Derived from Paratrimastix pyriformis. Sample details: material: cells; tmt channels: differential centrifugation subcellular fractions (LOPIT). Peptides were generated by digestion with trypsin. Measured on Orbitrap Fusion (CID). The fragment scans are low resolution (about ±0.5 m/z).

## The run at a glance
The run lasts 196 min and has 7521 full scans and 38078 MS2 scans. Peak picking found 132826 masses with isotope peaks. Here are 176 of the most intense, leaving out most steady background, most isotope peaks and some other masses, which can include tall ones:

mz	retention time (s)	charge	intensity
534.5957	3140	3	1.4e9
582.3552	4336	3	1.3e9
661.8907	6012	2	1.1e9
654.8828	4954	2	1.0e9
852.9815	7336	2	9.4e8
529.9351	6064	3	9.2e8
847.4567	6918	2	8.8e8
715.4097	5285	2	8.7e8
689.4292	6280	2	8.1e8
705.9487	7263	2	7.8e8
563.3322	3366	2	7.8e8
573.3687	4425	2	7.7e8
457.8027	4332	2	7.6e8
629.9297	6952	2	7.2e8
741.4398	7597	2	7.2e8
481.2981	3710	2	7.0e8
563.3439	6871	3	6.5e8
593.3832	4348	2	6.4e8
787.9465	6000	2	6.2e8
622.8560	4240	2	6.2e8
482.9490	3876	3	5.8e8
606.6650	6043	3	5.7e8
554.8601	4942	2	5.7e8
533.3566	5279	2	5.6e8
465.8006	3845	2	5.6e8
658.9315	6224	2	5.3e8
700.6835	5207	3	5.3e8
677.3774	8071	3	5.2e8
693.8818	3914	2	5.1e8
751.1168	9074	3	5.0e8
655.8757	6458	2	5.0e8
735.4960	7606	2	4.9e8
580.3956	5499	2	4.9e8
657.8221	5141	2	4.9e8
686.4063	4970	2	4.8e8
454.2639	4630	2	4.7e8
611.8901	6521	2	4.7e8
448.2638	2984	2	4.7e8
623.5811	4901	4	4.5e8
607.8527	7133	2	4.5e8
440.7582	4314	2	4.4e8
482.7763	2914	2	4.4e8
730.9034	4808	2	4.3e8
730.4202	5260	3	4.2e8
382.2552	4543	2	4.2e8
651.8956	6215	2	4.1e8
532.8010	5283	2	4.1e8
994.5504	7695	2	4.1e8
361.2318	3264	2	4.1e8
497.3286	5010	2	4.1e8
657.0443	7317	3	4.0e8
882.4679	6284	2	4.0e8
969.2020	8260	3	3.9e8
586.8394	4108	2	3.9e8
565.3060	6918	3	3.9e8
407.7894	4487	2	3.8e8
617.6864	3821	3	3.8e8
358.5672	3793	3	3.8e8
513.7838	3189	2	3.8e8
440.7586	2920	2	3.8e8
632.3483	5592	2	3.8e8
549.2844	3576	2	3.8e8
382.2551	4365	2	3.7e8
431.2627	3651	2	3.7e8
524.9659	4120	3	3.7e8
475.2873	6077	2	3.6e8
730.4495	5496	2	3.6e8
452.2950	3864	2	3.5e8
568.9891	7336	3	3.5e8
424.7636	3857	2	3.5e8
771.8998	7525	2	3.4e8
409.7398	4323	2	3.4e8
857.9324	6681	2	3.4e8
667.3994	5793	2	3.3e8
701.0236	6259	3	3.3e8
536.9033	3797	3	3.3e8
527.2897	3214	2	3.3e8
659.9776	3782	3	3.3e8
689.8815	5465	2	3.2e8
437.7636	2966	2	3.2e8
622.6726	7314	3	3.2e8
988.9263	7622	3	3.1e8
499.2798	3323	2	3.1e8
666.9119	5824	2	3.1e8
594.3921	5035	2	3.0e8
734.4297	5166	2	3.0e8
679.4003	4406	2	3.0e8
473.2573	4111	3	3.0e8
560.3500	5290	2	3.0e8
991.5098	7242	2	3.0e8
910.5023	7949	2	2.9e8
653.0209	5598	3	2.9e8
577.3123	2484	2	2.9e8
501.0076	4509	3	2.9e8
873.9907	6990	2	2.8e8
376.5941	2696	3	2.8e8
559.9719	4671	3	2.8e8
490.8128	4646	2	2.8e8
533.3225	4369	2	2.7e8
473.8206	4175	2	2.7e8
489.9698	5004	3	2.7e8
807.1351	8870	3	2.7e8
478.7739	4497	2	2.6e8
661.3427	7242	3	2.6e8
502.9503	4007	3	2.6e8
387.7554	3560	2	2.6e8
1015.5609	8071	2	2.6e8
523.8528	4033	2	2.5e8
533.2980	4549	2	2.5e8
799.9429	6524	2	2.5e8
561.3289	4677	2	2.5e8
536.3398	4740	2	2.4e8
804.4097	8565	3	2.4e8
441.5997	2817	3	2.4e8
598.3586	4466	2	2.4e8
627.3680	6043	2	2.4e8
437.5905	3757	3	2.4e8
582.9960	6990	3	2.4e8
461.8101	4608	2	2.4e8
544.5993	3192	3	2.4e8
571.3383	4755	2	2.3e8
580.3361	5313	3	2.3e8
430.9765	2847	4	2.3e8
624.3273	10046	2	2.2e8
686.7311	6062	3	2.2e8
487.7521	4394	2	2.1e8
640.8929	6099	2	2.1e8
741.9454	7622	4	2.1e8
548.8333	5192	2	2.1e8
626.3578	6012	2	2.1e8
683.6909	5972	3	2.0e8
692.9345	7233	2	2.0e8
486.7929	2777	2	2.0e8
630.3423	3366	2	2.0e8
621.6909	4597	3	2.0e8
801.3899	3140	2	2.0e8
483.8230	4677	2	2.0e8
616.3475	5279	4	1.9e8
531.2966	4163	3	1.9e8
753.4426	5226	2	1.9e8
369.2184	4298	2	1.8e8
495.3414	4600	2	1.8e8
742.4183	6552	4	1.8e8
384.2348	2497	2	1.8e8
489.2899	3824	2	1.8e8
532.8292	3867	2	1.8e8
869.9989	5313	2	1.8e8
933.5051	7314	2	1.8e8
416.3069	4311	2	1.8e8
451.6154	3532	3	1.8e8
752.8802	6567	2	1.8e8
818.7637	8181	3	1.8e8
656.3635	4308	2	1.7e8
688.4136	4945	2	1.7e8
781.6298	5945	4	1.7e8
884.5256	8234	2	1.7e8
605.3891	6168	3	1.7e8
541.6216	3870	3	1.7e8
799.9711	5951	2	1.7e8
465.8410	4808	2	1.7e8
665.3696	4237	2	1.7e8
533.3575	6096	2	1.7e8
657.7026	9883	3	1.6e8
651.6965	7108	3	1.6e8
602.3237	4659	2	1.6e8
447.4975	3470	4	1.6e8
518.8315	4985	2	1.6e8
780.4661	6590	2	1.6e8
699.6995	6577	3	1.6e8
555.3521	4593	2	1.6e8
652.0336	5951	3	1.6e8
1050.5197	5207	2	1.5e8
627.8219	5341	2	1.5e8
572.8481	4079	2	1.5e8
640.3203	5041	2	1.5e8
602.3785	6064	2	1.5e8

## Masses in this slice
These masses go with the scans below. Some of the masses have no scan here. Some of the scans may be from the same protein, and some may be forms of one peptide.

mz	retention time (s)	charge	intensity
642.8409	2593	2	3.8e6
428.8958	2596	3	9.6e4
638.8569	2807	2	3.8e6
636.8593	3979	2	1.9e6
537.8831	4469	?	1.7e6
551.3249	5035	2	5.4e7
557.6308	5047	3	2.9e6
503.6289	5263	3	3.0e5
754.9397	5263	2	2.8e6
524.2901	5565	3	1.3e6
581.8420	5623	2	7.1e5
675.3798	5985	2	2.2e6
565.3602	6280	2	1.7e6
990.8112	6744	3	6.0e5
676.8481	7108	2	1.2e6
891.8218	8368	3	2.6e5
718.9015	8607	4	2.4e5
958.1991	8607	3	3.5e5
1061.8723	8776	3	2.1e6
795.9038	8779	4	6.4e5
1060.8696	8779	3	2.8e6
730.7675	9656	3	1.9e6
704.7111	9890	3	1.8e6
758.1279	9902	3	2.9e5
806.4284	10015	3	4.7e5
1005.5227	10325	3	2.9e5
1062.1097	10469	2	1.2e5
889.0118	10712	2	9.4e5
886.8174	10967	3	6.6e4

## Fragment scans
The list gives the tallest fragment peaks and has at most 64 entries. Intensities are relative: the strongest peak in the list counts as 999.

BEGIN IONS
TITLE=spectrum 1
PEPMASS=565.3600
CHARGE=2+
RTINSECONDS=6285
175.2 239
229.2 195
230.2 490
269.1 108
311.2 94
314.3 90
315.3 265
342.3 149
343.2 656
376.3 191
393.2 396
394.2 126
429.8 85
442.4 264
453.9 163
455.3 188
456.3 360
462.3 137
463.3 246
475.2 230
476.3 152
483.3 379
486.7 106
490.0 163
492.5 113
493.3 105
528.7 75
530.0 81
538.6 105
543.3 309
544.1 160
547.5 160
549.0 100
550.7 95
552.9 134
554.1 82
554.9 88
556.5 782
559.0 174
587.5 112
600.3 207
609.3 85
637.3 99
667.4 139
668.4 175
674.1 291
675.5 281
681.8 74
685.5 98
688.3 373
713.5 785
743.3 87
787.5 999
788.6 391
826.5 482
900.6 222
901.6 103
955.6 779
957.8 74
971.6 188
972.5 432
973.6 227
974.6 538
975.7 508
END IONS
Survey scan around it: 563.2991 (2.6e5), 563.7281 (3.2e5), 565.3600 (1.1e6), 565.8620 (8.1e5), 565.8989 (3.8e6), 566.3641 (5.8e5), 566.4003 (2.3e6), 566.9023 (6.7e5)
Assignments: 175.2 y1 +R, 587.5 y5, 688.3 y6 +T, 787.5 y7 +V, 343.2 b1 +(tmt)-L, 442.4 b2 +V, 543.3 b3 +T, 600.3 b4 +G, 713.5 b5 +L, 826.5 b6 +L, 955.6 b7 +E, 315.3 a1, 685.5 a5, 556.5 precursor-H2O²⁺, 788.6 y7+i
Putative peptide: (tmt)-LVTGLLER (90%)

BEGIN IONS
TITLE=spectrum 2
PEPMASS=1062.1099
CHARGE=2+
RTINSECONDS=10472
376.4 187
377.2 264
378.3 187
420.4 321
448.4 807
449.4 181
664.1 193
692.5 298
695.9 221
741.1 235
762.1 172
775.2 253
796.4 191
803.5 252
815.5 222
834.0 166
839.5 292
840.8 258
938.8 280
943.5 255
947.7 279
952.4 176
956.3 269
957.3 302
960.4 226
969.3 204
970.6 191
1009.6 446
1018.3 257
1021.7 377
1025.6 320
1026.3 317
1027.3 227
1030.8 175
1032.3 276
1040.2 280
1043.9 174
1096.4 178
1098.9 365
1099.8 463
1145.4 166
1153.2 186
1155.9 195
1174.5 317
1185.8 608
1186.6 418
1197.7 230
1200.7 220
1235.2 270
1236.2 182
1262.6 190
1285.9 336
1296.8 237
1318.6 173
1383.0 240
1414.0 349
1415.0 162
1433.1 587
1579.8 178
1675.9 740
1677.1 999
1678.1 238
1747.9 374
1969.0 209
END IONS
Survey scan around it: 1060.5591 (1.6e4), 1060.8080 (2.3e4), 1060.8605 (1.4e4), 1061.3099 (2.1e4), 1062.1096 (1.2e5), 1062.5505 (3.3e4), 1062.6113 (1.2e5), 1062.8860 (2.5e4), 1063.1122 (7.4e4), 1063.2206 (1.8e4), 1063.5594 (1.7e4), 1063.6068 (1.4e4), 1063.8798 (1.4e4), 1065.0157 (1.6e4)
Assignments: 1098.9 y10, 1185.8 y11 +S, 1675.9 y15, 377.2 b1 +(tmt)-F, 448.4 b2 +A, 692.5 b4 +PF, 839.5 b5 +F, 938.8 b6 +V, 1025.6 b7 +S, 420.4 a2, 449.4 b2+i
Putative peptide: (tmt)-FAPFFVSPLLTESAVLR (80%); another sequence or form (20%)

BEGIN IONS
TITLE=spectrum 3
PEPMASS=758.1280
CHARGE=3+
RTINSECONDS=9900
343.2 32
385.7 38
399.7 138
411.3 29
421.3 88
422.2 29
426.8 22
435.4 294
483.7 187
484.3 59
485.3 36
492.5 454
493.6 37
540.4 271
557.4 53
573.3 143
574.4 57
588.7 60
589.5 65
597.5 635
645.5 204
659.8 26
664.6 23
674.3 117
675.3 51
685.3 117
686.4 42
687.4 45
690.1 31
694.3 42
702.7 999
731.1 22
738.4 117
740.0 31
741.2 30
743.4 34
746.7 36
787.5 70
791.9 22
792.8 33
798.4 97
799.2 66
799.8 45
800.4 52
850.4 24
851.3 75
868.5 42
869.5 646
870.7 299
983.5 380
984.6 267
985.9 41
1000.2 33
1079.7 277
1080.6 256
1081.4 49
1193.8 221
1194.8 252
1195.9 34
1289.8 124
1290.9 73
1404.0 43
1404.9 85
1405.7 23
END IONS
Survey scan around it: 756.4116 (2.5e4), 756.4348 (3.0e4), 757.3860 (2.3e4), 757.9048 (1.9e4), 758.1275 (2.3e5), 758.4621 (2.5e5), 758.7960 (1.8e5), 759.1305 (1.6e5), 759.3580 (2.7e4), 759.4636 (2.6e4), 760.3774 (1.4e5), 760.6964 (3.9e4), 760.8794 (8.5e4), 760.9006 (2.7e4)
Assignments: 573.3 y5, 674.3 y6 +T, 787.5 y7 +L, 983.5 y9 +PV, 492.5 y9²⁺, 1193.8 y11 +PL, 597.5 y11²⁺, 702.7 y13²⁺ +PL, 738.4 y14²⁺ +A, 557.4 b3 +(tmt)-VVE, 798.4 b5 +QI, 399.7 b5²⁺, 869.5 b6 +A, 435.4 b6²⁺, 1079.7 b8 +PL, 1289.8 b10 +PL, 645.5 b10²⁺, 743.4 b12²⁺ +PV, 1000.2 b17²⁺, 868.5 y8-H2O, 685.3 b4 or b11-H2O²⁺, 574.4 y5+i, 675.3 y6+i, 870.7 b6+i, 984.6 y9+i, 1290.9 b10+i
Putative peptide: (tmt)-VVEQIAPLPLPVLTPAMVR (99%)

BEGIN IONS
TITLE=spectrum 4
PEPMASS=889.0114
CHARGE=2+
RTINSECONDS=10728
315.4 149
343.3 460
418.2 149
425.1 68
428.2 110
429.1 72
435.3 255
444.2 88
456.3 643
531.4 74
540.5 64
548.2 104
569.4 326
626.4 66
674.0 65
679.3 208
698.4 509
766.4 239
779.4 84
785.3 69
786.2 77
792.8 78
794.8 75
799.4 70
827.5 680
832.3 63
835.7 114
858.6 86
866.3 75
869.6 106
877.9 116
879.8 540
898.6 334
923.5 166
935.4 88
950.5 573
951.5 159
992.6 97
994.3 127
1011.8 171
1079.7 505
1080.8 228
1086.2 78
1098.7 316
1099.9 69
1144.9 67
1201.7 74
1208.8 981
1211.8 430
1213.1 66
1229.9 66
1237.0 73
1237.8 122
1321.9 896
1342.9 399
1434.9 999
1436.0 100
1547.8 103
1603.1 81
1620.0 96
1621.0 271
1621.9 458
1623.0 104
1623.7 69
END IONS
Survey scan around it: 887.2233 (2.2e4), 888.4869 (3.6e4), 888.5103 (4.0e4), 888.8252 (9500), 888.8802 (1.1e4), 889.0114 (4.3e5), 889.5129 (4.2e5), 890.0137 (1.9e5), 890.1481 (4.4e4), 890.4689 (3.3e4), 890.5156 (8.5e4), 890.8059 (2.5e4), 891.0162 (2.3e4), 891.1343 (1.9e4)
Assignments: 435.3 y3 +PYR, 548.2 y4 +L, 679.3 y5 +M, 766.4 y6 +S, 950.5 y8 +AL, 1079.7 y9 +E, 540.5 y9²⁺, 1208.8 y10 +E, 1321.9 y11 +I, 1434.9 y12 +L, 343.3 b1 +(tmt)-L, 456.3 b2 +L, 569.4 b3 +I, 698.4 b4 +E, 827.5 b5 +E, 898.6 b6 +A, 1011.8 b7 +L, 1098.7 b8 +S, 1229.9 b9 +M, 1342.9 b10 +L, 1603.1 b12 +PY, 418.2 y3-NH3, 1211.8 b9-H2O, 315.4 a1, 428.2 a2, 799.4 a5, 1201.7 a9, 879.8 precursor-H2O²⁺, 951.5 y8+i, 1080.8 y9+i, 1099.9 b8+i, 1436.0 y12+i
Putative peptide: (tmt)-LLIEEALSMLPYR (99%)

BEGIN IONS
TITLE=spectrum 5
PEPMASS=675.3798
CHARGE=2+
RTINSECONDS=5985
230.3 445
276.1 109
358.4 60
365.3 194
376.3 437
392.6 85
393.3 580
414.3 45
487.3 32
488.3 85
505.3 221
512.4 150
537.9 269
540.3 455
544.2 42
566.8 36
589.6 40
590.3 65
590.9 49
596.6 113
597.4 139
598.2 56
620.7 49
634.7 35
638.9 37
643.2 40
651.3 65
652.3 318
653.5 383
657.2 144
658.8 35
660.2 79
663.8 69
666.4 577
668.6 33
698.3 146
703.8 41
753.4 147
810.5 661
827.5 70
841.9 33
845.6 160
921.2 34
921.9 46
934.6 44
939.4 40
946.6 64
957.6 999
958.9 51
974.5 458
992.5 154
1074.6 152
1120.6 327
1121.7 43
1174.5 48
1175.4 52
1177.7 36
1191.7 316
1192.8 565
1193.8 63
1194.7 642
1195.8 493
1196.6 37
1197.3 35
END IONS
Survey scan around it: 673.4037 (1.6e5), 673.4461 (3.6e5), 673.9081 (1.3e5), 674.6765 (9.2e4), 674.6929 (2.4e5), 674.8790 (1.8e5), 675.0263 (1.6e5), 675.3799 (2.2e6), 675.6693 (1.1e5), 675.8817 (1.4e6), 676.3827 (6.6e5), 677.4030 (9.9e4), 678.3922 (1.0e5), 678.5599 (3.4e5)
Assignments: 376.3 y1 +K(tmt), 505.3 y2 +E, 652.3 y3 +F, 753.4 y4 +T, 810.5 y5 +G, 957.6 y6 +F, 393.3 b1 +(tmt)-Y, 540.3 b2 +F, 597.4 b3 +G, 698.3 b4 +T, 845.6 b5 +F, 974.5 b6 +E, 358.4 y1-H2O, 487.3 y2-H2O, 488.3 y2-NH3, 827.5 b5-H2O, 365.3 a1, 512.4 a2, 946.6 a6, 666.4 precursor-H2O²⁺, 598.2 b3+i
Putative peptide: (tmt)-YFGTFEK(tmt) (99%)

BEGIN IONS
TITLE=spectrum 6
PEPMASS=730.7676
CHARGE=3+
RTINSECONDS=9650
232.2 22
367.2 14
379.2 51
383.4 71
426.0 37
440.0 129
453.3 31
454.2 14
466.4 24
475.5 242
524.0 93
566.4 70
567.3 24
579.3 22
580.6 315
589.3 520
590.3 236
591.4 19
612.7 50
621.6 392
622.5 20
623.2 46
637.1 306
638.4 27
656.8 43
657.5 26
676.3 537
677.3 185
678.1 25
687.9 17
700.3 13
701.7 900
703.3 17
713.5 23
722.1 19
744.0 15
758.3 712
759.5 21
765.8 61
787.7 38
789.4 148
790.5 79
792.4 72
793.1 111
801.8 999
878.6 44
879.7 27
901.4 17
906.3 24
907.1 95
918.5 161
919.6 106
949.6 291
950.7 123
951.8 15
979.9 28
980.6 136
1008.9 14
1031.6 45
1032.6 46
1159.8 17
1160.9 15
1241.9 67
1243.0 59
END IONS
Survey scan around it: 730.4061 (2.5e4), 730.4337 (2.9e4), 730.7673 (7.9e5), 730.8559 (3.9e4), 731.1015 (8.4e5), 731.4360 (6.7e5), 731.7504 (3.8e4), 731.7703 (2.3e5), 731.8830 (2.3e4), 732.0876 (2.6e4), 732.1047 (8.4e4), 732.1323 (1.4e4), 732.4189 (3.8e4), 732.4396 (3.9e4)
Assignments: 232.2 y2 +GR, 379.2 y3 +F, 589.3 y5 +PI, 676.3 y6 +S, 789.4 y7 +L, 918.5 y8 +E, 1031.6 y9 +L, 1241.9 y11 +PL, 621.6 y11²⁺, 656.8 y12²⁺ +A, 713.5 y13²⁺ +I, 367.2 b1 +(tmt)-H, 466.4 b2 +V, 579.3 b3 +L, 383.4 b5²⁺ +GE, 878.6 b6 +I, 440.0 b6²⁺, 949.6 b7 +A, 475.5 b7²⁺, 524.0 b8²⁺ +P, 580.6 b9²⁺ +L, 637.1 b10²⁺ +L, 701.7 b11²⁺ +E, 758.3 b12²⁺ +L, 801.8 b13²⁺ +S, 792.4 b13-H2O²⁺, 590.3 y5+i, 677.3 y6+i, 790.5 y7+i, 879.7 b6+i, 919.6 y8+i, 950.7 b7+i, 1243.0 y11+i
Putative peptide: (tmt)-HVLGEIAPLLELSPIFGR (99%)

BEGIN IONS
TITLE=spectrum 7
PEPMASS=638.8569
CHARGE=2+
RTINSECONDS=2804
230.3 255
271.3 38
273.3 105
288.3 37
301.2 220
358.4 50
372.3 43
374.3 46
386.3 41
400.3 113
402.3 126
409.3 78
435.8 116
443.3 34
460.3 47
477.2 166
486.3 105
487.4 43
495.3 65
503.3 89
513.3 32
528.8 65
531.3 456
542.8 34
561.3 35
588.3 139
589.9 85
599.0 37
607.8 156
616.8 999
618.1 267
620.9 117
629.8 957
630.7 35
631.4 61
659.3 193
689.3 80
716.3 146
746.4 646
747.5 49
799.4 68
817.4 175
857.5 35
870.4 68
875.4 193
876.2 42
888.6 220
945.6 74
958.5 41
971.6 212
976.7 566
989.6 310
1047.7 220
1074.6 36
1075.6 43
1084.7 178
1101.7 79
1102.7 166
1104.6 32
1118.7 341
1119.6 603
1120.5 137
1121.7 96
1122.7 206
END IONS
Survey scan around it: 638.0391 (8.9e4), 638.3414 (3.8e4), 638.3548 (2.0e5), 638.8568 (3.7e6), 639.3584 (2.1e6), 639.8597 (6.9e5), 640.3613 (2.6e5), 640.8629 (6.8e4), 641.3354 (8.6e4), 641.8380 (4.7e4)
Assignments: 460.3 y4, 561.3 y5 +T, 689.3 y7 +AG, 746.4 y8 +G, 875.4 y9 +E, 976.7 y10 +T, 301.2 b1 +(tmt)-A, 402.3 b2 +T, 531.3 b3 +E, 588.3 b4 +G, 659.3 b5 +A, 716.3 b6 +G, 817.4 b7 +T, 888.6 b8 +A, 989.6 b9 +T, 1102.7 b10 +I, 372.3 y3-NH3, 857.5 y9-H2O, 958.5 y10-H2O, 513.3 b3-H2O, 799.4 b7-H2O, 870.4 b8-H2O, 273.3 a1, 374.3 a2, 503.3 a3, 631.4 a5, 1074.6 a10, 629.8 precursor-H2O²⁺, 747.5 y8+i
Putative peptide: (tmt)-ATEGAGTATIR (99%)

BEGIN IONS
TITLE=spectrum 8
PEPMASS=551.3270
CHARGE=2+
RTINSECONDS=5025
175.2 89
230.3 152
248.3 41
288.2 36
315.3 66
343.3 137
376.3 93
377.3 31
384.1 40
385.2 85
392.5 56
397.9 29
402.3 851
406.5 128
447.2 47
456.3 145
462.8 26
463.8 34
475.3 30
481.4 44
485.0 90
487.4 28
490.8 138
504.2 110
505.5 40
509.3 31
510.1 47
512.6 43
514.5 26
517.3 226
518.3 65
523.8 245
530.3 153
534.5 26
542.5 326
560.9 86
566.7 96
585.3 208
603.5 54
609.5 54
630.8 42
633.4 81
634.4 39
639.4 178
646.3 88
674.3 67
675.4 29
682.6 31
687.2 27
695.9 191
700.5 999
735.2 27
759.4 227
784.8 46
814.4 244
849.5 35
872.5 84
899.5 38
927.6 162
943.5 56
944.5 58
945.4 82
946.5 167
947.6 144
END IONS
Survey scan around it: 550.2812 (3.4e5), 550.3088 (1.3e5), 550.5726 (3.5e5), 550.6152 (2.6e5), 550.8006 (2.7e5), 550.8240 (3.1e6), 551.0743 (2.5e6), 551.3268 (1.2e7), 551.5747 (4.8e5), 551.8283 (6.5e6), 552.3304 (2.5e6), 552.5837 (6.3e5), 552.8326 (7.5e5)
Assignments: 175.2 y1 +R, 288.2 y2 +L, 402.3 y3 +N, 517.3 y4 +D, 646.3 y5 +E, 759.4 y6 +L, 343.3 b1 +(tmt)-L, 456.3 b2 +L, 585.3 b3 +E, 700.5 b4 +D, 814.4 b5 +N, 927.6 b6 +L, 385.2 y3-NH3, 315.3 a1, 899.5 a6, 542.5 precursor-H2O²⁺, 518.3 y4+i
Putative peptide: (tmt)-LLEDNLR (99%)

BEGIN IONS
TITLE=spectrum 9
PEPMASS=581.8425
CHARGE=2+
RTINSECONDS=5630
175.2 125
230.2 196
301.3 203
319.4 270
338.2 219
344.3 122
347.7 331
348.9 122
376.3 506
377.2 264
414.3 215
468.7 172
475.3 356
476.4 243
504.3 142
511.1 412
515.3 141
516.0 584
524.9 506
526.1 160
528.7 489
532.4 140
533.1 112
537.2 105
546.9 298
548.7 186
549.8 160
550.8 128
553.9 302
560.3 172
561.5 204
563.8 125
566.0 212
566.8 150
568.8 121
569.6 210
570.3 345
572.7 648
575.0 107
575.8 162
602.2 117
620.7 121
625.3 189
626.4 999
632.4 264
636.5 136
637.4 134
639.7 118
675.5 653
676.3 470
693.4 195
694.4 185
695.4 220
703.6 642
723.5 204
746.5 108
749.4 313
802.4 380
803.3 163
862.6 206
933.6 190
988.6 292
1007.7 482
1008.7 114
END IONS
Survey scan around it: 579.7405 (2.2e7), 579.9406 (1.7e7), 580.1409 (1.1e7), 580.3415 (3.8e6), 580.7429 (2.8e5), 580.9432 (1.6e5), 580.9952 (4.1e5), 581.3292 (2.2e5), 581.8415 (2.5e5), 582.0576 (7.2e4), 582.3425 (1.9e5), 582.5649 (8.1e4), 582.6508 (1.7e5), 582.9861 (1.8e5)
Assignments: 175.2 y1 +R, 602.2 y6, 749.4 y7 +F, 862.6 y8 +L, 301.3 b1 +(tmt)-A, 414.3 b2 +L, 561.5 b3 +F, 632.4 b4 +A, 703.6 b5 +A, 802.4 b6 +V, 988.6 b8 +GE, 572.7 precursor-H2O²⁺, 803.3 b6+i
Putative peptide: (tmt)-ALFAAVGER (99%)

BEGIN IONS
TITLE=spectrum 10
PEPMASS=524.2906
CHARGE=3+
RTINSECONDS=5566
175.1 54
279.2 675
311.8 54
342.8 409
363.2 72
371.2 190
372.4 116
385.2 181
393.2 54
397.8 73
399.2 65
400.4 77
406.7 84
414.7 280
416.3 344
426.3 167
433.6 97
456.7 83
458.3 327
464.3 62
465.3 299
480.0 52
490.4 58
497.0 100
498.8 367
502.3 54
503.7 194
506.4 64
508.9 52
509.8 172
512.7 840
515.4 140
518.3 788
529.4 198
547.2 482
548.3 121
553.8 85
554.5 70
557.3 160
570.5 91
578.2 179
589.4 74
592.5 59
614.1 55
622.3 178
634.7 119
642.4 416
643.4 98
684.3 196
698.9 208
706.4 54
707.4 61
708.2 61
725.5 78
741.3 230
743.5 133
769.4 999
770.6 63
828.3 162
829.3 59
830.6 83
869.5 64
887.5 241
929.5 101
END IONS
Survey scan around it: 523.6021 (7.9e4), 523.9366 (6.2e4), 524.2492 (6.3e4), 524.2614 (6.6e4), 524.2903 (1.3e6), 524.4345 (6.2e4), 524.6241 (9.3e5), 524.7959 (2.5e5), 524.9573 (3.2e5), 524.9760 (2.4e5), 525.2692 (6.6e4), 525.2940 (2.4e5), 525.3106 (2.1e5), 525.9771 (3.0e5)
Assignments: 175.1 y1 +R, 416.3 y3 +LQ, 547.2 y4 +M, 684.3 y5 +H, 342.8 y5²⁺, 741.3 y6 +G, 371.2 y6²⁺, 828.3 y7 +S, 414.7 y7²⁺, 929.5 y8 +T, 465.3 y8²⁺, 557.3 y10²⁺ +AL, 458.3 b2 +(tmt)-LD, 642.4 b4 +AL, 743.5 b5 +T, 830.6 b6 +S, 887.5 b7 +G, 512.7 b8²⁺ +H, 578.2 b9²⁺ +M, 634.7 b10²⁺ +L, 698.9 b11²⁺ +Q, 399.2 y3-NH3, 869.5 b7-H2O, 529.4 b3 or y4-H2O, 518.3 precursor-H2O³⁺, 548.3 y4+i, 643.4 b4+i, 829.3 y7+i
Putative peptide: (tmt)-LDALTSGHMLQR (99%)

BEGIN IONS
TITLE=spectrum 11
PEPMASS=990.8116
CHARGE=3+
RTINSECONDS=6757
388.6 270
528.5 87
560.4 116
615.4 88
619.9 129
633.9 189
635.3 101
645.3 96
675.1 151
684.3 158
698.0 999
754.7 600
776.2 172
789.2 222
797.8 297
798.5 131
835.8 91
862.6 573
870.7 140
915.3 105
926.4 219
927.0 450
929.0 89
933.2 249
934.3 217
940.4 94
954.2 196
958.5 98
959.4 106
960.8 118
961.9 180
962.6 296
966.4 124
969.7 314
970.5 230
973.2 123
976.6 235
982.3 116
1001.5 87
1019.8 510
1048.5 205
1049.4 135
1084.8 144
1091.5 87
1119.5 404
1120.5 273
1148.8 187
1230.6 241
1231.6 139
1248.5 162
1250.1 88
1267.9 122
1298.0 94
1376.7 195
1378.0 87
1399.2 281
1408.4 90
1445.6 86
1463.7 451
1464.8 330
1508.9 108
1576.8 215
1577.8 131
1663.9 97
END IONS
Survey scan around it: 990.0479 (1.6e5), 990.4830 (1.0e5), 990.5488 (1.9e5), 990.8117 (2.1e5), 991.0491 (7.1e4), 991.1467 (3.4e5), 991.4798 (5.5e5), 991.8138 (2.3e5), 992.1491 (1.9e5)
Assignments: 1048.5 y8, 1119.5 y9 +A, 1463.7 y12 +SEQ, 1576.8 y13 +I, 1298.0 y21²⁺, 633.9 b8²⁺, 698.0 b9²⁺ +Q, 754.7 b10²⁺ +I, 862.6 b12²⁺ +SE, 1019.8 b15²⁺ +QAD, 1148.8 b17²⁺ +EE, 1230.6 y10-NH3, 560.4 b7²⁺ or y9²⁺, 789.2 y13²⁺ or b11-H2O²⁺, 926.4 y15²⁺ or b13²⁺, 1376.7 y11 or b9-H2O, 1049.4 y8+i, 1120.5 y9+i, 1231.6 y10-NH3+i, 1464.8 y12+i, 1577.8 y13+i
Putative peptide: (tmt)-FRQDELTFQISEQADEEEEIER (99%)

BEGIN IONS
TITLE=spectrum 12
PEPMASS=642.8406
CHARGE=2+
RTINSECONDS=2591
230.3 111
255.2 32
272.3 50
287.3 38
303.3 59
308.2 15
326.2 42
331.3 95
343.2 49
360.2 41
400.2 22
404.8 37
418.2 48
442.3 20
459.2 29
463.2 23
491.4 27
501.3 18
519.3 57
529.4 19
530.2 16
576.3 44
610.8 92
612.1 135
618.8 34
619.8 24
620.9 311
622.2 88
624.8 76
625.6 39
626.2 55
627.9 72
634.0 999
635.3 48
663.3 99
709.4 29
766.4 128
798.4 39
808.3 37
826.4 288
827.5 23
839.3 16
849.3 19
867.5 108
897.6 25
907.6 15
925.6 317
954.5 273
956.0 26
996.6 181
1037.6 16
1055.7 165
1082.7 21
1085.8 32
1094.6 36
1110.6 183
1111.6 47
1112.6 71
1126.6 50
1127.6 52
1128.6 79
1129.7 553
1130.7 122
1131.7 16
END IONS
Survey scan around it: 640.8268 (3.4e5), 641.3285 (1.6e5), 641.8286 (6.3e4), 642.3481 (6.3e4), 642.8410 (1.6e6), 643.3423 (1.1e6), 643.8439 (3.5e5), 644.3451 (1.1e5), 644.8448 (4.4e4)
Assignments: 360.2 y3 +ANR, 459.2 y4 +V, 622.2 y5 +Y, 709.4 y6 +S, 766.4 y7 +G, 867.5 y8 +T, 954.5 y9 +S, 331.3 b1 +(tmt)-T, 418.2 b2 +S, 519.3 b3 +T, 576.3 b4 +G, 663.3 b5 +S, 826.4 b6 +Y, 925.6 b7 +V, 996.6 b8 +A, 1110.6 b9 +N, 272.3 y2-NH3, 343.2 y3-NH3, 442.3 y4-NH3, 400.2 b2-H2O, 501.3 b3-H2O, 303.3 a1, 491.4 a3, 798.4 a6, 897.6 a7, 1082.7 a9, 634.0 precursor-H2O²⁺, 827.5 b6+i, 1111.6 b9+i
Putative peptide: (tmt)-TSTGSYVANR (99%)

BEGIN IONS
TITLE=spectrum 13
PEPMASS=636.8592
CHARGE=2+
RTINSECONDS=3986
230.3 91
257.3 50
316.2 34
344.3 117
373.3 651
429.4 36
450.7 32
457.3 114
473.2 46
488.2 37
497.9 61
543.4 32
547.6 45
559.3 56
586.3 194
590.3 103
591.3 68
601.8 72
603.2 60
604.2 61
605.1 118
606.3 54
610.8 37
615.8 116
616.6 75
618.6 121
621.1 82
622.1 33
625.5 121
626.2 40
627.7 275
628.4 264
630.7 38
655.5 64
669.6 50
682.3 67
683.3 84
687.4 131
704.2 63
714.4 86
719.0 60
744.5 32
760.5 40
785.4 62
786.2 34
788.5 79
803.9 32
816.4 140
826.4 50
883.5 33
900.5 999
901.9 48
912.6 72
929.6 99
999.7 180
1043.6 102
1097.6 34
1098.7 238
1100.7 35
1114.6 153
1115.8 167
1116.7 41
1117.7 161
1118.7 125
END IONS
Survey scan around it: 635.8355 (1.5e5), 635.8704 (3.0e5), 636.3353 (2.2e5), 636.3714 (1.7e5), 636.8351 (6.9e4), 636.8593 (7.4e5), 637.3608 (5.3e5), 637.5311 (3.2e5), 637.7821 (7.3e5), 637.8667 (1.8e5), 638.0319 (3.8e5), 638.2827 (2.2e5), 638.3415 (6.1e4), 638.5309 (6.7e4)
Assignments: 373.3 y3 +VVR, 559.3 y5 +AD, 687.4 y6 +Q, 816.4 y7 +E, 929.6 y8 +L, 344.3 b1 +(tmt)-N, 457.3 b2 +L, 586.3 b3 +E, 714.4 b4 +Q, 785.4 b5 +A, 900.5 b6 +D, 999.7 b7 +V, 1098.7 b8 +V, 912.6 y8-NH3, 883.5 b6-NH3, 316.2 a1, 429.4 a2, 627.7 precursor-H2O²⁺
Putative peptide: (tmt)-NLEQADVVR (99%)

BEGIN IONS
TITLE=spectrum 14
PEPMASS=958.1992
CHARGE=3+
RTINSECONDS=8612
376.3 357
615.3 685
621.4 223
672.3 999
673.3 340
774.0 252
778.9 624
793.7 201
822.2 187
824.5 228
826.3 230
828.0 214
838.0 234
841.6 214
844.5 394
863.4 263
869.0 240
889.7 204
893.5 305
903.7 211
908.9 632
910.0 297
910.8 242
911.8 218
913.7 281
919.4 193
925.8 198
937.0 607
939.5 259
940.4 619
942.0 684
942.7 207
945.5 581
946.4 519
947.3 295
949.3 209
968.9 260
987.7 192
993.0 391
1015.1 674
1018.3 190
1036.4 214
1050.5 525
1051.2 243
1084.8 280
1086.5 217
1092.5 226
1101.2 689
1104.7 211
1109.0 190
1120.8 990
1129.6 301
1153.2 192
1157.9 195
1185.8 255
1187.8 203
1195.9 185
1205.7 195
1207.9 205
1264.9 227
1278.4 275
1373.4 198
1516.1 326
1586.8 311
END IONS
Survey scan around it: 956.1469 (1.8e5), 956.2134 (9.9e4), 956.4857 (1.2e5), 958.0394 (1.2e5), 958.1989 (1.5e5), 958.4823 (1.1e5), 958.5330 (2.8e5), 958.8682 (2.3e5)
Assignments: 376.3 y1 +K(tmt), 615.3 y4 +PAA, 672.3 y5 +G, 844.5 y7 +AT, 1187.8 y22²⁺, 1084.8 b9, 908.9 b16²⁺, 1015.1 b18²⁺ +LV, 1050.5 b19²⁺ +A, 1101.2 b20²⁺ +T, 1129.6 b21²⁺ +G, 1185.8 y10-H2O, 1120.8 b21-H2O²⁺, 673.3 y5+i
Putative peptide: (tmt)-AVVESLGAQADQVDGFLVATGPAAK(tmt) (90%)

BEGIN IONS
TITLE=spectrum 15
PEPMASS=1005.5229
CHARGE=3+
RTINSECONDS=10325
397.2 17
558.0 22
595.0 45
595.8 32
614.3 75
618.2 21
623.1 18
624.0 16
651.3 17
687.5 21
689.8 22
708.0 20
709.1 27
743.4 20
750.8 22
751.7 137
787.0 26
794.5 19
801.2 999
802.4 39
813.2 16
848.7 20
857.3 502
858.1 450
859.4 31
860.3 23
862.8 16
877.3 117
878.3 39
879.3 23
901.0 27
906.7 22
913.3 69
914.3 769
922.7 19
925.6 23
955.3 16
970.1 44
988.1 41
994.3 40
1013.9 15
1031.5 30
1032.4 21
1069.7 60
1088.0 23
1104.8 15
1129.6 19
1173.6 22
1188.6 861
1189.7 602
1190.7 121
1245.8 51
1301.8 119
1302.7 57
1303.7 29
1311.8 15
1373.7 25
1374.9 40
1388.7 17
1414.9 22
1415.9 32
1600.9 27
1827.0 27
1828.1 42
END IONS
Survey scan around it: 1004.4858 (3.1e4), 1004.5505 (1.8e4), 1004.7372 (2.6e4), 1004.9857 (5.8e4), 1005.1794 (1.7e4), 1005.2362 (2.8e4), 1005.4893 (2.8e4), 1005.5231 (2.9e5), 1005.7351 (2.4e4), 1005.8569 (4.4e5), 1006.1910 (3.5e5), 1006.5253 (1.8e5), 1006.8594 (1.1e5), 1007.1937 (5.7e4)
Assignments: 877.3 y9, 1188.6 y12 +PDV, 595.0 y12²⁺, 1301.8 y13 +L, 1414.9 y14 +L, 708.0 y14²⁺, 1031.5 b6, 1245.8 b8 +TL, 1373.7 b9 +Q, 751.7 b10²⁺ +Q, 1600.9 b11 +V, 801.2 b11²⁺, 857.3 b12²⁺ +L, 1827.0 b13 +L, 914.3 b13²⁺, 1069.7 b16²⁺ +PDV, 859.4 y9-H2O, 848.7 b12-H2O²⁺, 878.3 y9+i, 1032.4 b6+i, 1189.7 y12+i, 1302.7 y13+i
Putative peptide: (tmt)-SQFFYETLQQVLLPDVPASASGMTR (90%)

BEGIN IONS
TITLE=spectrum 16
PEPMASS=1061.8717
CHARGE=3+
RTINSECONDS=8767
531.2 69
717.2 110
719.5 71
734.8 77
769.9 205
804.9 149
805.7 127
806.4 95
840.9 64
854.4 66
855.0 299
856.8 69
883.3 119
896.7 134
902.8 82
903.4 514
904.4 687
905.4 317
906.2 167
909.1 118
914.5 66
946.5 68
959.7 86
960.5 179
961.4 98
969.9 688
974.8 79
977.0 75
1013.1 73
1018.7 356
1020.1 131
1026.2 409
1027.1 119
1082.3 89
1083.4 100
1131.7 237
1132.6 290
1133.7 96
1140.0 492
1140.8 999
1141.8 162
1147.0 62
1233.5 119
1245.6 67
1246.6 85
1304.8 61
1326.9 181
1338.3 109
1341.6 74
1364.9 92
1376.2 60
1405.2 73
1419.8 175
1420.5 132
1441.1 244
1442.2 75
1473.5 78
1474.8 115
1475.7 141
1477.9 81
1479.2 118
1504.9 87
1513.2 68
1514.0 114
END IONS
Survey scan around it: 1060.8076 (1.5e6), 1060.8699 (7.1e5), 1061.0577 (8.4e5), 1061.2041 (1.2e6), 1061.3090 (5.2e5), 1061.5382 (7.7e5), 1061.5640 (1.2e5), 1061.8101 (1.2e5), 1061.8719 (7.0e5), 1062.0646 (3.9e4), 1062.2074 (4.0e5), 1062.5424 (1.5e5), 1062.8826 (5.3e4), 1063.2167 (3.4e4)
Assignments: 717.2 y6, 903.4 y7 +W, 1018.7 y8 +D, 1131.7 y9 +I, 734.8 b11²⁺, 769.9 b12²⁺ +A, 855.0 b14²⁺ +AV, 969.9 b16²⁺ +TQ, 1026.2 b17²⁺ +L, 1140.0 b19²⁺ +ID, 1233.5 b20²⁺ +W, 896.7 b15-H2O²⁺
Putative peptide: (tmt)-DYGNTGRPN(deam)YVAAVTQLIDWGEVEQR via the M+2 peak (40%); (tmt)-DYGN(deam)TGRPNYVAAVTQLIDWGEVEQR via the M+2 peak (35%); another sequence or form (25%)

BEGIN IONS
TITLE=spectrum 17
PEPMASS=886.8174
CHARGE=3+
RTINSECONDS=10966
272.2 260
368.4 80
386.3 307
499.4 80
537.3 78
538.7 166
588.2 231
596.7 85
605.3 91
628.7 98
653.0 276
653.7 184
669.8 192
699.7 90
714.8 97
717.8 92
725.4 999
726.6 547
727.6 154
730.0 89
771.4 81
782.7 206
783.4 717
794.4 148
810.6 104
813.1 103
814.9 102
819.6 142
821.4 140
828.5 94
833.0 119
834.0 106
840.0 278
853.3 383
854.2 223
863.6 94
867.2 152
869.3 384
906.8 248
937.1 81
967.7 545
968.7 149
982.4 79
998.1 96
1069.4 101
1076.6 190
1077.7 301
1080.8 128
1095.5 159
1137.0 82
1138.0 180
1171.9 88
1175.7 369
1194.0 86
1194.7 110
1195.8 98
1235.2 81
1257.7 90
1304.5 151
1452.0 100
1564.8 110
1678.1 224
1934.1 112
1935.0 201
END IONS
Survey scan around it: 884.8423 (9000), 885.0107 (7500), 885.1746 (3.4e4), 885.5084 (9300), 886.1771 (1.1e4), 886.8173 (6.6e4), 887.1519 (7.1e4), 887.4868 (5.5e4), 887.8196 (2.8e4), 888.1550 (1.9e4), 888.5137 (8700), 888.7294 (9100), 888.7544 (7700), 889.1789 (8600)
Assignments: 272.2 y2 +PR, 386.3 y3 +N, 499.4 y4 +L, 725.4 y6 +PE, 853.3 y7 +Q, 1076.6 b8, 1175.7 b9 +V, 653.0 b10²⁺ +E, 1564.8 b12 +FL, 783.4 b12²⁺, 1678.1 b13 +L, 1934.1 b15 +QQ, 967.7 b15²⁺, 1080.8 b17²⁺ +PE, 1137.0 b18²⁺ +L, 1077.7 y9-NH3, 854.2 y7+i
Putative peptide: (tmt)-TDPYSIGLVEFLLQQPELNPR (99%)

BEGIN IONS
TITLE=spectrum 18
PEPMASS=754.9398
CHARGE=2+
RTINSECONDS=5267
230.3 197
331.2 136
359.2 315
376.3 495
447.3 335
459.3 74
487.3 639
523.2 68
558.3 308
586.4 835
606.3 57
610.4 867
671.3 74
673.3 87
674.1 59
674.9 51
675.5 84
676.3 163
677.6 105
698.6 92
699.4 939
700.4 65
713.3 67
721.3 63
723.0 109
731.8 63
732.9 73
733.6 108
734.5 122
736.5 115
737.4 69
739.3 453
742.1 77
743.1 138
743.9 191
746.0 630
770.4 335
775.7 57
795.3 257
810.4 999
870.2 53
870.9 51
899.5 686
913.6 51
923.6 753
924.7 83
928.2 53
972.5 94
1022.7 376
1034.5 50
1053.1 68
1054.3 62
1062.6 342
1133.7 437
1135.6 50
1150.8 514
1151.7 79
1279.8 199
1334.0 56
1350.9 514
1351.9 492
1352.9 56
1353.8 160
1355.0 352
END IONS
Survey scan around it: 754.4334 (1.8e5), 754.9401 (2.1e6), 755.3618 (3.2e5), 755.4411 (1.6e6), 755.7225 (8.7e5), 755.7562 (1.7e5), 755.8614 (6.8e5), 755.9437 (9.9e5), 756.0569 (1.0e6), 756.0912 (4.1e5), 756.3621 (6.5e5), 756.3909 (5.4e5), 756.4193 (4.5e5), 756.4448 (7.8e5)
Assignments: 376.3 y1 +K(tmt), 447.3 y2 +A, 610.4 y3 +Y, 739.3 y4 +E, 810.4 y5 +A, 923.6 y6 +I, 1022.7 y7 +V, 1150.8 y8 +Q, 359.2 b1 +(tmt)-E, 487.3 b2 +Q, 586.4 b3 +V, 699.4 b4 +I, 770.4 b5 +A, 899.5 b6 +E, 1062.6 b7 +Y, 1133.7 b8 +A, 331.2 a1, 459.3 a2, 558.3 a3, 1034.5 a7, 746.0 precursor-H2O²⁺, 700.4 b4+i, 924.7 y6+i, 1151.7 y8+i
Putative peptide: (tmt)-EQVIAEYAK(tmt) (99%)

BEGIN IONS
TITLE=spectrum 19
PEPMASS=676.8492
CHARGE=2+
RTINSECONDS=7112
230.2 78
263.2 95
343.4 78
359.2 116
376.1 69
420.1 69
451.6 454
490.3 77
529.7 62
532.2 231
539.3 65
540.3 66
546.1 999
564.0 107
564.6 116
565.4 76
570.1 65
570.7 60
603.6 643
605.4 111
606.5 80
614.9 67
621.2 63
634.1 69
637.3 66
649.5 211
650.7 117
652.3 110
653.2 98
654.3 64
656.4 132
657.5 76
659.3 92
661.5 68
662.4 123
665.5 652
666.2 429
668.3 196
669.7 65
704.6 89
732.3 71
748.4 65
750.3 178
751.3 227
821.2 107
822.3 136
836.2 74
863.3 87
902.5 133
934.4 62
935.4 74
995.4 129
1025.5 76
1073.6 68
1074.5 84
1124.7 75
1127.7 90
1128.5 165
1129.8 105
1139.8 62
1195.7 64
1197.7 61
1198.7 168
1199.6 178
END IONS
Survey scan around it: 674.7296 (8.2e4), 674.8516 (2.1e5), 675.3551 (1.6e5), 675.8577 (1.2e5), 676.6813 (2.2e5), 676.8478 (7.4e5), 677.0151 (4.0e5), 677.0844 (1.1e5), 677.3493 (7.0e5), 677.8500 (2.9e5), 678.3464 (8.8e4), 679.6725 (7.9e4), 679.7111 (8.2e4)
Assignments: 263.2 y2 +PF, 532.2 y4 +LR, 603.6 y5 +A, 863.3 y7 +ME, 359.2 b1 +(tmt)-E, 490.3 b2 +M, 621.2 b3 +M, 750.3 b4 +E, 821.2 b5 +A, 934.4 b6 +L, 546.1 b7²⁺ +R, 1073.6 b7-NH3
Putative peptide: (tmt)-EMMEALRPF (99%)

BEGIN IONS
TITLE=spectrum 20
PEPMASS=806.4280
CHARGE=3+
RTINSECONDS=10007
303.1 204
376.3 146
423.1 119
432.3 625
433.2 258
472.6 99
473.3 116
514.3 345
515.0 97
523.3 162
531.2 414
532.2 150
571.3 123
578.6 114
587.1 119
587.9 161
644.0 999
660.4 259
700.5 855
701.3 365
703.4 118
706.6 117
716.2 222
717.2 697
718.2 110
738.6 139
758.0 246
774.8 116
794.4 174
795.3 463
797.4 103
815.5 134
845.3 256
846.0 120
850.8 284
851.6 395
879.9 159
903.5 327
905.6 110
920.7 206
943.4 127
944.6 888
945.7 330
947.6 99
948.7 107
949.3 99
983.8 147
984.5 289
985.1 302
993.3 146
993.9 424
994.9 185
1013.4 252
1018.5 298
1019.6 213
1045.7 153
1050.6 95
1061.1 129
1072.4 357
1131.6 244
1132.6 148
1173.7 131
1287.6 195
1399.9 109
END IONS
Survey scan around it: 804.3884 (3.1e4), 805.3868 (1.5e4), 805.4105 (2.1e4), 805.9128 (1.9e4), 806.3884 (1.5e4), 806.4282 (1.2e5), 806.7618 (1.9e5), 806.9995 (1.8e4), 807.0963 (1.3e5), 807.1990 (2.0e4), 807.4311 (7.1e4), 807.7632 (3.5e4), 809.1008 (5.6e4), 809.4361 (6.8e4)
Assignments: 303.1 y2 +QR, 432.3 y3 +E, 531.2 y4 +V, 660.4 y5 +E, 717.2 y6 +G, 903.5 y7 +W, 1018.5 y8 +D, 1131.6 y9 +I, 703.4 b4, 944.6 b7 +AAV, 1045.7 b8 +T, 1173.7 b9 +Q, 644.0 b10²⁺ +L, 1399.9 b11 +I, 700.5 b11²⁺, 758.0 b12²⁺ +D, 879.9 b14²⁺ +WG, 993.9 b16²⁺ +EV, 984.5 b16-H2O²⁺, 532.2 y4+i, 718.2 y6+i, 945.7 b7+i, 1019.6 y8+i, 1132.6 y9+i
Putative peptide: (tmt)-PNYVAAVTQLIDWGEVEQR (99%)

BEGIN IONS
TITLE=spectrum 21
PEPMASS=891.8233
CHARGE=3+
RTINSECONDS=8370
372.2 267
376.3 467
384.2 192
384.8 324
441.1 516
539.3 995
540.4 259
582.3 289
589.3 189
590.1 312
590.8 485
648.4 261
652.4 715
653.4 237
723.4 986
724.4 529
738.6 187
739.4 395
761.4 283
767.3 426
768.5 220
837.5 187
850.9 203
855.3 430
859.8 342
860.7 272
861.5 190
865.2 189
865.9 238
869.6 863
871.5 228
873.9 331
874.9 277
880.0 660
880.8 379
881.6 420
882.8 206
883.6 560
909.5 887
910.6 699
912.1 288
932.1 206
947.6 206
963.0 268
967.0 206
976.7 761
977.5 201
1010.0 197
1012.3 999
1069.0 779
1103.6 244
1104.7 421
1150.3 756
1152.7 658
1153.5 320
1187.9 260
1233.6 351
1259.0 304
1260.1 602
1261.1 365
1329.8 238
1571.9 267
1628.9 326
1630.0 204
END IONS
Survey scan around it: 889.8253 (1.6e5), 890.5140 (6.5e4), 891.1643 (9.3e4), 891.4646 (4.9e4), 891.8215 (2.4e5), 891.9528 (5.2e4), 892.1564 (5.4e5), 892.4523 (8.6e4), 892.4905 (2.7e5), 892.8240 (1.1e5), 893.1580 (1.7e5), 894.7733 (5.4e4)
Assignments: 376.3 y1 +K(tmt), 539.3 y2 +Y, 652.4 y3 +L, 723.4 y4 +A, 909.5 y5 +W, 1103.6 y7 +GH, 372.2 b2 +(tmt)-AA, 582.3 b4 +PL, 767.3 b6 +QG, 967.0 b16-H2O²⁺, 441.1 a3 or b7²⁺, 540.4 y2+i, 653.4 y3+i, 724.4 y4+i, 768.5 b6+i
Putative peptide: (tmt)-AAPLQGISTEMLEGHWALYK(tmt) (99%)

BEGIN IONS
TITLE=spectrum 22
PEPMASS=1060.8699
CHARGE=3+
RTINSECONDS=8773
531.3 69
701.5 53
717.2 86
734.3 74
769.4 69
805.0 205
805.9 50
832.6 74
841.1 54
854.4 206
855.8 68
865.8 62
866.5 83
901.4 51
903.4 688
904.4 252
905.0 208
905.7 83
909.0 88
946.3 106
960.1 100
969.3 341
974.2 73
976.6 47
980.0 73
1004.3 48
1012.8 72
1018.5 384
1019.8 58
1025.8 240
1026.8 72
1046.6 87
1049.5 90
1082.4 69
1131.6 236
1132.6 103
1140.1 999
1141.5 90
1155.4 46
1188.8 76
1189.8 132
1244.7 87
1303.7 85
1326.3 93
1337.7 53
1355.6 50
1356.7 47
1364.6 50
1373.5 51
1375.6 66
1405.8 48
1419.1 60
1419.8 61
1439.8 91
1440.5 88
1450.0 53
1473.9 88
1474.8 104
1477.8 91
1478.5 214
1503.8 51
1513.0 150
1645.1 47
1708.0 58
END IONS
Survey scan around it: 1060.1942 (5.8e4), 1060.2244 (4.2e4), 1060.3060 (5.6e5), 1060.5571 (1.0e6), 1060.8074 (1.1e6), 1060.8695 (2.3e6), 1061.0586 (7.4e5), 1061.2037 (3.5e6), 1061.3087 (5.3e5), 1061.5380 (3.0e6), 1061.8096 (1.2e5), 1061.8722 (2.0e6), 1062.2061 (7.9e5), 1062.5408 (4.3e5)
Compared with scan 20, this peptide measures about 763.33 Da heavier. Shared peaks include that scan's y4, y6, y7, y8 and y9. Shifted by that mass, divided by the ion's charge: scan 20's b7 to 1708.0 (b14 here), b10²⁺ to 1025.8 (b17²⁺ here), b11²⁺ to 1082.4 (b18²⁺ here), b12²⁺ to 1140.1 (b19²⁺ here).
Assignments: 531.3 y4, 717.2 y6 +GE, 903.4 y7 +W, 1018.5 y8 +D, 1131.6 y9 +I, 1244.7 y10 +L, 1473.9 y12 +TQ, 1419.1 y25²⁺, 946.3 y25³⁺, 769.4 b12²⁺, 805.0 b13²⁺ +A, 1708.0 b14 +V, 854.4 b14²⁺, 905.0 b15²⁺ +T, 969.3 b16²⁺ +Q, 1025.8 b17²⁺ +L, 1082.4 b18²⁺ +I, 1140.1 b19²⁺ +D, 1439.8 b24²⁺, 1503.8 b25²⁺ +Q, 1355.6 y11-NH3, 976.6 b7-NH3, 960.1 b16-H2O²⁺, 904.4 y7+i, 1132.6 y9+i, 1356.7 y11-NH3+i
Putative peptide: (tmt)-DYGNTGRPNYVAAVTQLIDWGEVEQR (99%)

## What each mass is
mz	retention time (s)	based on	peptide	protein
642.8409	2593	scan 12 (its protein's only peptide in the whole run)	(tmt)-TSTGSYVANR	proteasome endopeptidase complex (A0ABQ8UHD8) (rests on one peptide)
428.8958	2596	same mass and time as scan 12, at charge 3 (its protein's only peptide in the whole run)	(tmt)-TSTGSYVANR	proteasome endopeptidase complex (A0ABQ8UHD8) (rests on one peptide)
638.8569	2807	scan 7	(tmt)-ATEGAGTATIR	Choice-of-anchor D domain (A0ABQ8URC5)
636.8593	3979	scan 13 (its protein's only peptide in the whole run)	(tmt)-NLEQADVVR	DUF4549 domain-containing protein (A0ABQ8UAY0) (rests on one peptide)
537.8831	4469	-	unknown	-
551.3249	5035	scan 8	(tmt)-LLEDNLR	ATP-binding cassette sub-family E member 1 (A0ABQ8U5P2)
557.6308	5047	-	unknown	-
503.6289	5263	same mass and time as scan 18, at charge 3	(tmt)-EQVIAEYAK(tmt)	Choice-of-anchor D domain (A0ABQ8URC5)
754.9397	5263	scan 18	(tmt)-EQVIAEYAK(tmt)	Choice-of-anchor D domain (A0ABQ8URC5)
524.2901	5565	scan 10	(tmt)-LDALTSGHMLQR	superoxide dismutase (A0ABQ8UBS5)
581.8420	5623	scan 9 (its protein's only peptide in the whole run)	(tmt)-ALFAAVGER	Uncharacterized protein (A0ABQ8U845) (rests on one peptide)
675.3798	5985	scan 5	(tmt)-YFGTFEK(tmt)	superoxide dismutase (A0ABQ8UBS5)
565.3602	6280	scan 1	(tmt)-LVTGLLER	Nucleolar MIF4G domain-containing protein 1 (A0ABQ8U1R6)
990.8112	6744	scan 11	(tmt)-FRQDELTFQISEQADEEEEIER	ATP-binding cassette sub-family E member 1 (A0ABQ8U5P2)
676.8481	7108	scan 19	(tmt)-EMMEALRPF	Nucleolar MIF4G domain-containing protein 1 (A0ABQ8U1R6)
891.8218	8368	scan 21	(tmt)-AAPLQGISTEMLEGHWALYK(tmt)	superoxide dismutase (A0ABQ8UBS5)
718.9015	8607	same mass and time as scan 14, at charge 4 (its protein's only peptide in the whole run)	(tmt)-AVVESLGAQADQVDGFLVATGPAAK(tmt)	Vacuolar protein sorting-associated protein 8 (A0ABQ8ULM2) (rests on one peptide)
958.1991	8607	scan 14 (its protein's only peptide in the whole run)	(tmt)-AVVESLGAQADQVDGFLVATGPAAK(tmt)	Vacuolar protein sorting-associated protein 8 (A0ABQ8ULM2) (rests on one peptide)
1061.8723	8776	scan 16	(tmt)-DYGNTGRPN(deam)YVAAVTQLIDWGEVEQR via the M+2 peak (only a guess)	superoxide dismutase (A0ABQ8UBS5), if the peptide is right
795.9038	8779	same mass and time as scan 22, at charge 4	(tmt)-DYGNTGRPNYVAAVTQLIDWGEVEQR	superoxide dismutase (A0ABQ8UBS5)
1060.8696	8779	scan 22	(tmt)-DYGNTGRPNYVAAVTQLIDWGEVEQR	superoxide dismutase (A0ABQ8UBS5)
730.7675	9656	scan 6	(tmt)-HVLGEIAPLLELSPIFGR	ATP-binding cassette sub-family E member 1 (A0ABQ8U5P2)
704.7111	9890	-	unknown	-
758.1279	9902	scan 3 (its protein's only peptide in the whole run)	(tmt)-VVEQIAPLPLPVLTPAMVR	Transport protein particle (TRAPP) component (A0ABQ8UJB8) (rests on one peptide)
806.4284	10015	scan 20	(tmt)-PNYVAAVTQLIDWGEVEQR	superoxide dismutase (A0ABQ8UBS5)
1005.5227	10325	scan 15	(tmt)-SQFFYETLQQVLLPDVPASASGMTR	Nucleolar MIF4G domain-containing protein 1 (A0ABQ8U1R6)
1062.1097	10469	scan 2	(tmt)-FAPFFVSPLLTESAVLR (uncertain)	A-factor-processing enzyme (A0ABQ8ULK8), if the peptide is right
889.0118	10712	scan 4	(tmt)-LLIEEALSMLPYR	superoxide dismutase (A0ABQ8UBS5)
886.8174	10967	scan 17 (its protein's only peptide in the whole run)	(tmt)-TDPYSIGLVEFLLQQPELNPR	HECT domain-containing protein (A0ABQ8UIC6) (rests on one peptide)

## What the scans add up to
- Scans 1, 15 and 19: 3 peptides of Nucleolar MIF4G domain-containing protein 1 (PAPYR_12533, A0ABQ8U1R6). These scans cover residues 73-81, 225-232 and 308-332 of its 853 residues.
- Scans 4, 5, 10, 20, 21 and 22: 6 peptides of superoxide dismutase (PAPYR_9080, A0ABQ8UBS5). These scans cover residues 46-58, 405-424, 492-498 and 557-594 of its 596 residues. Scan 16 may belong here too.
- Scans 6, 8 and 11: 3 peptides of ATP-binding cassette sub-family E member 1 (PAPYR_11696, A0ABQ8U5P2). These scans cover residues 176-182, 214-231 and 343-364 of its 621 residues.
- Scans 7 and 18: 2 peptides of Choice-of-anchor D domain (PAPYR_2452, A0ABQ8URC5). These scans cover residues 180-188 and 2377-2387 of its 2863 residues.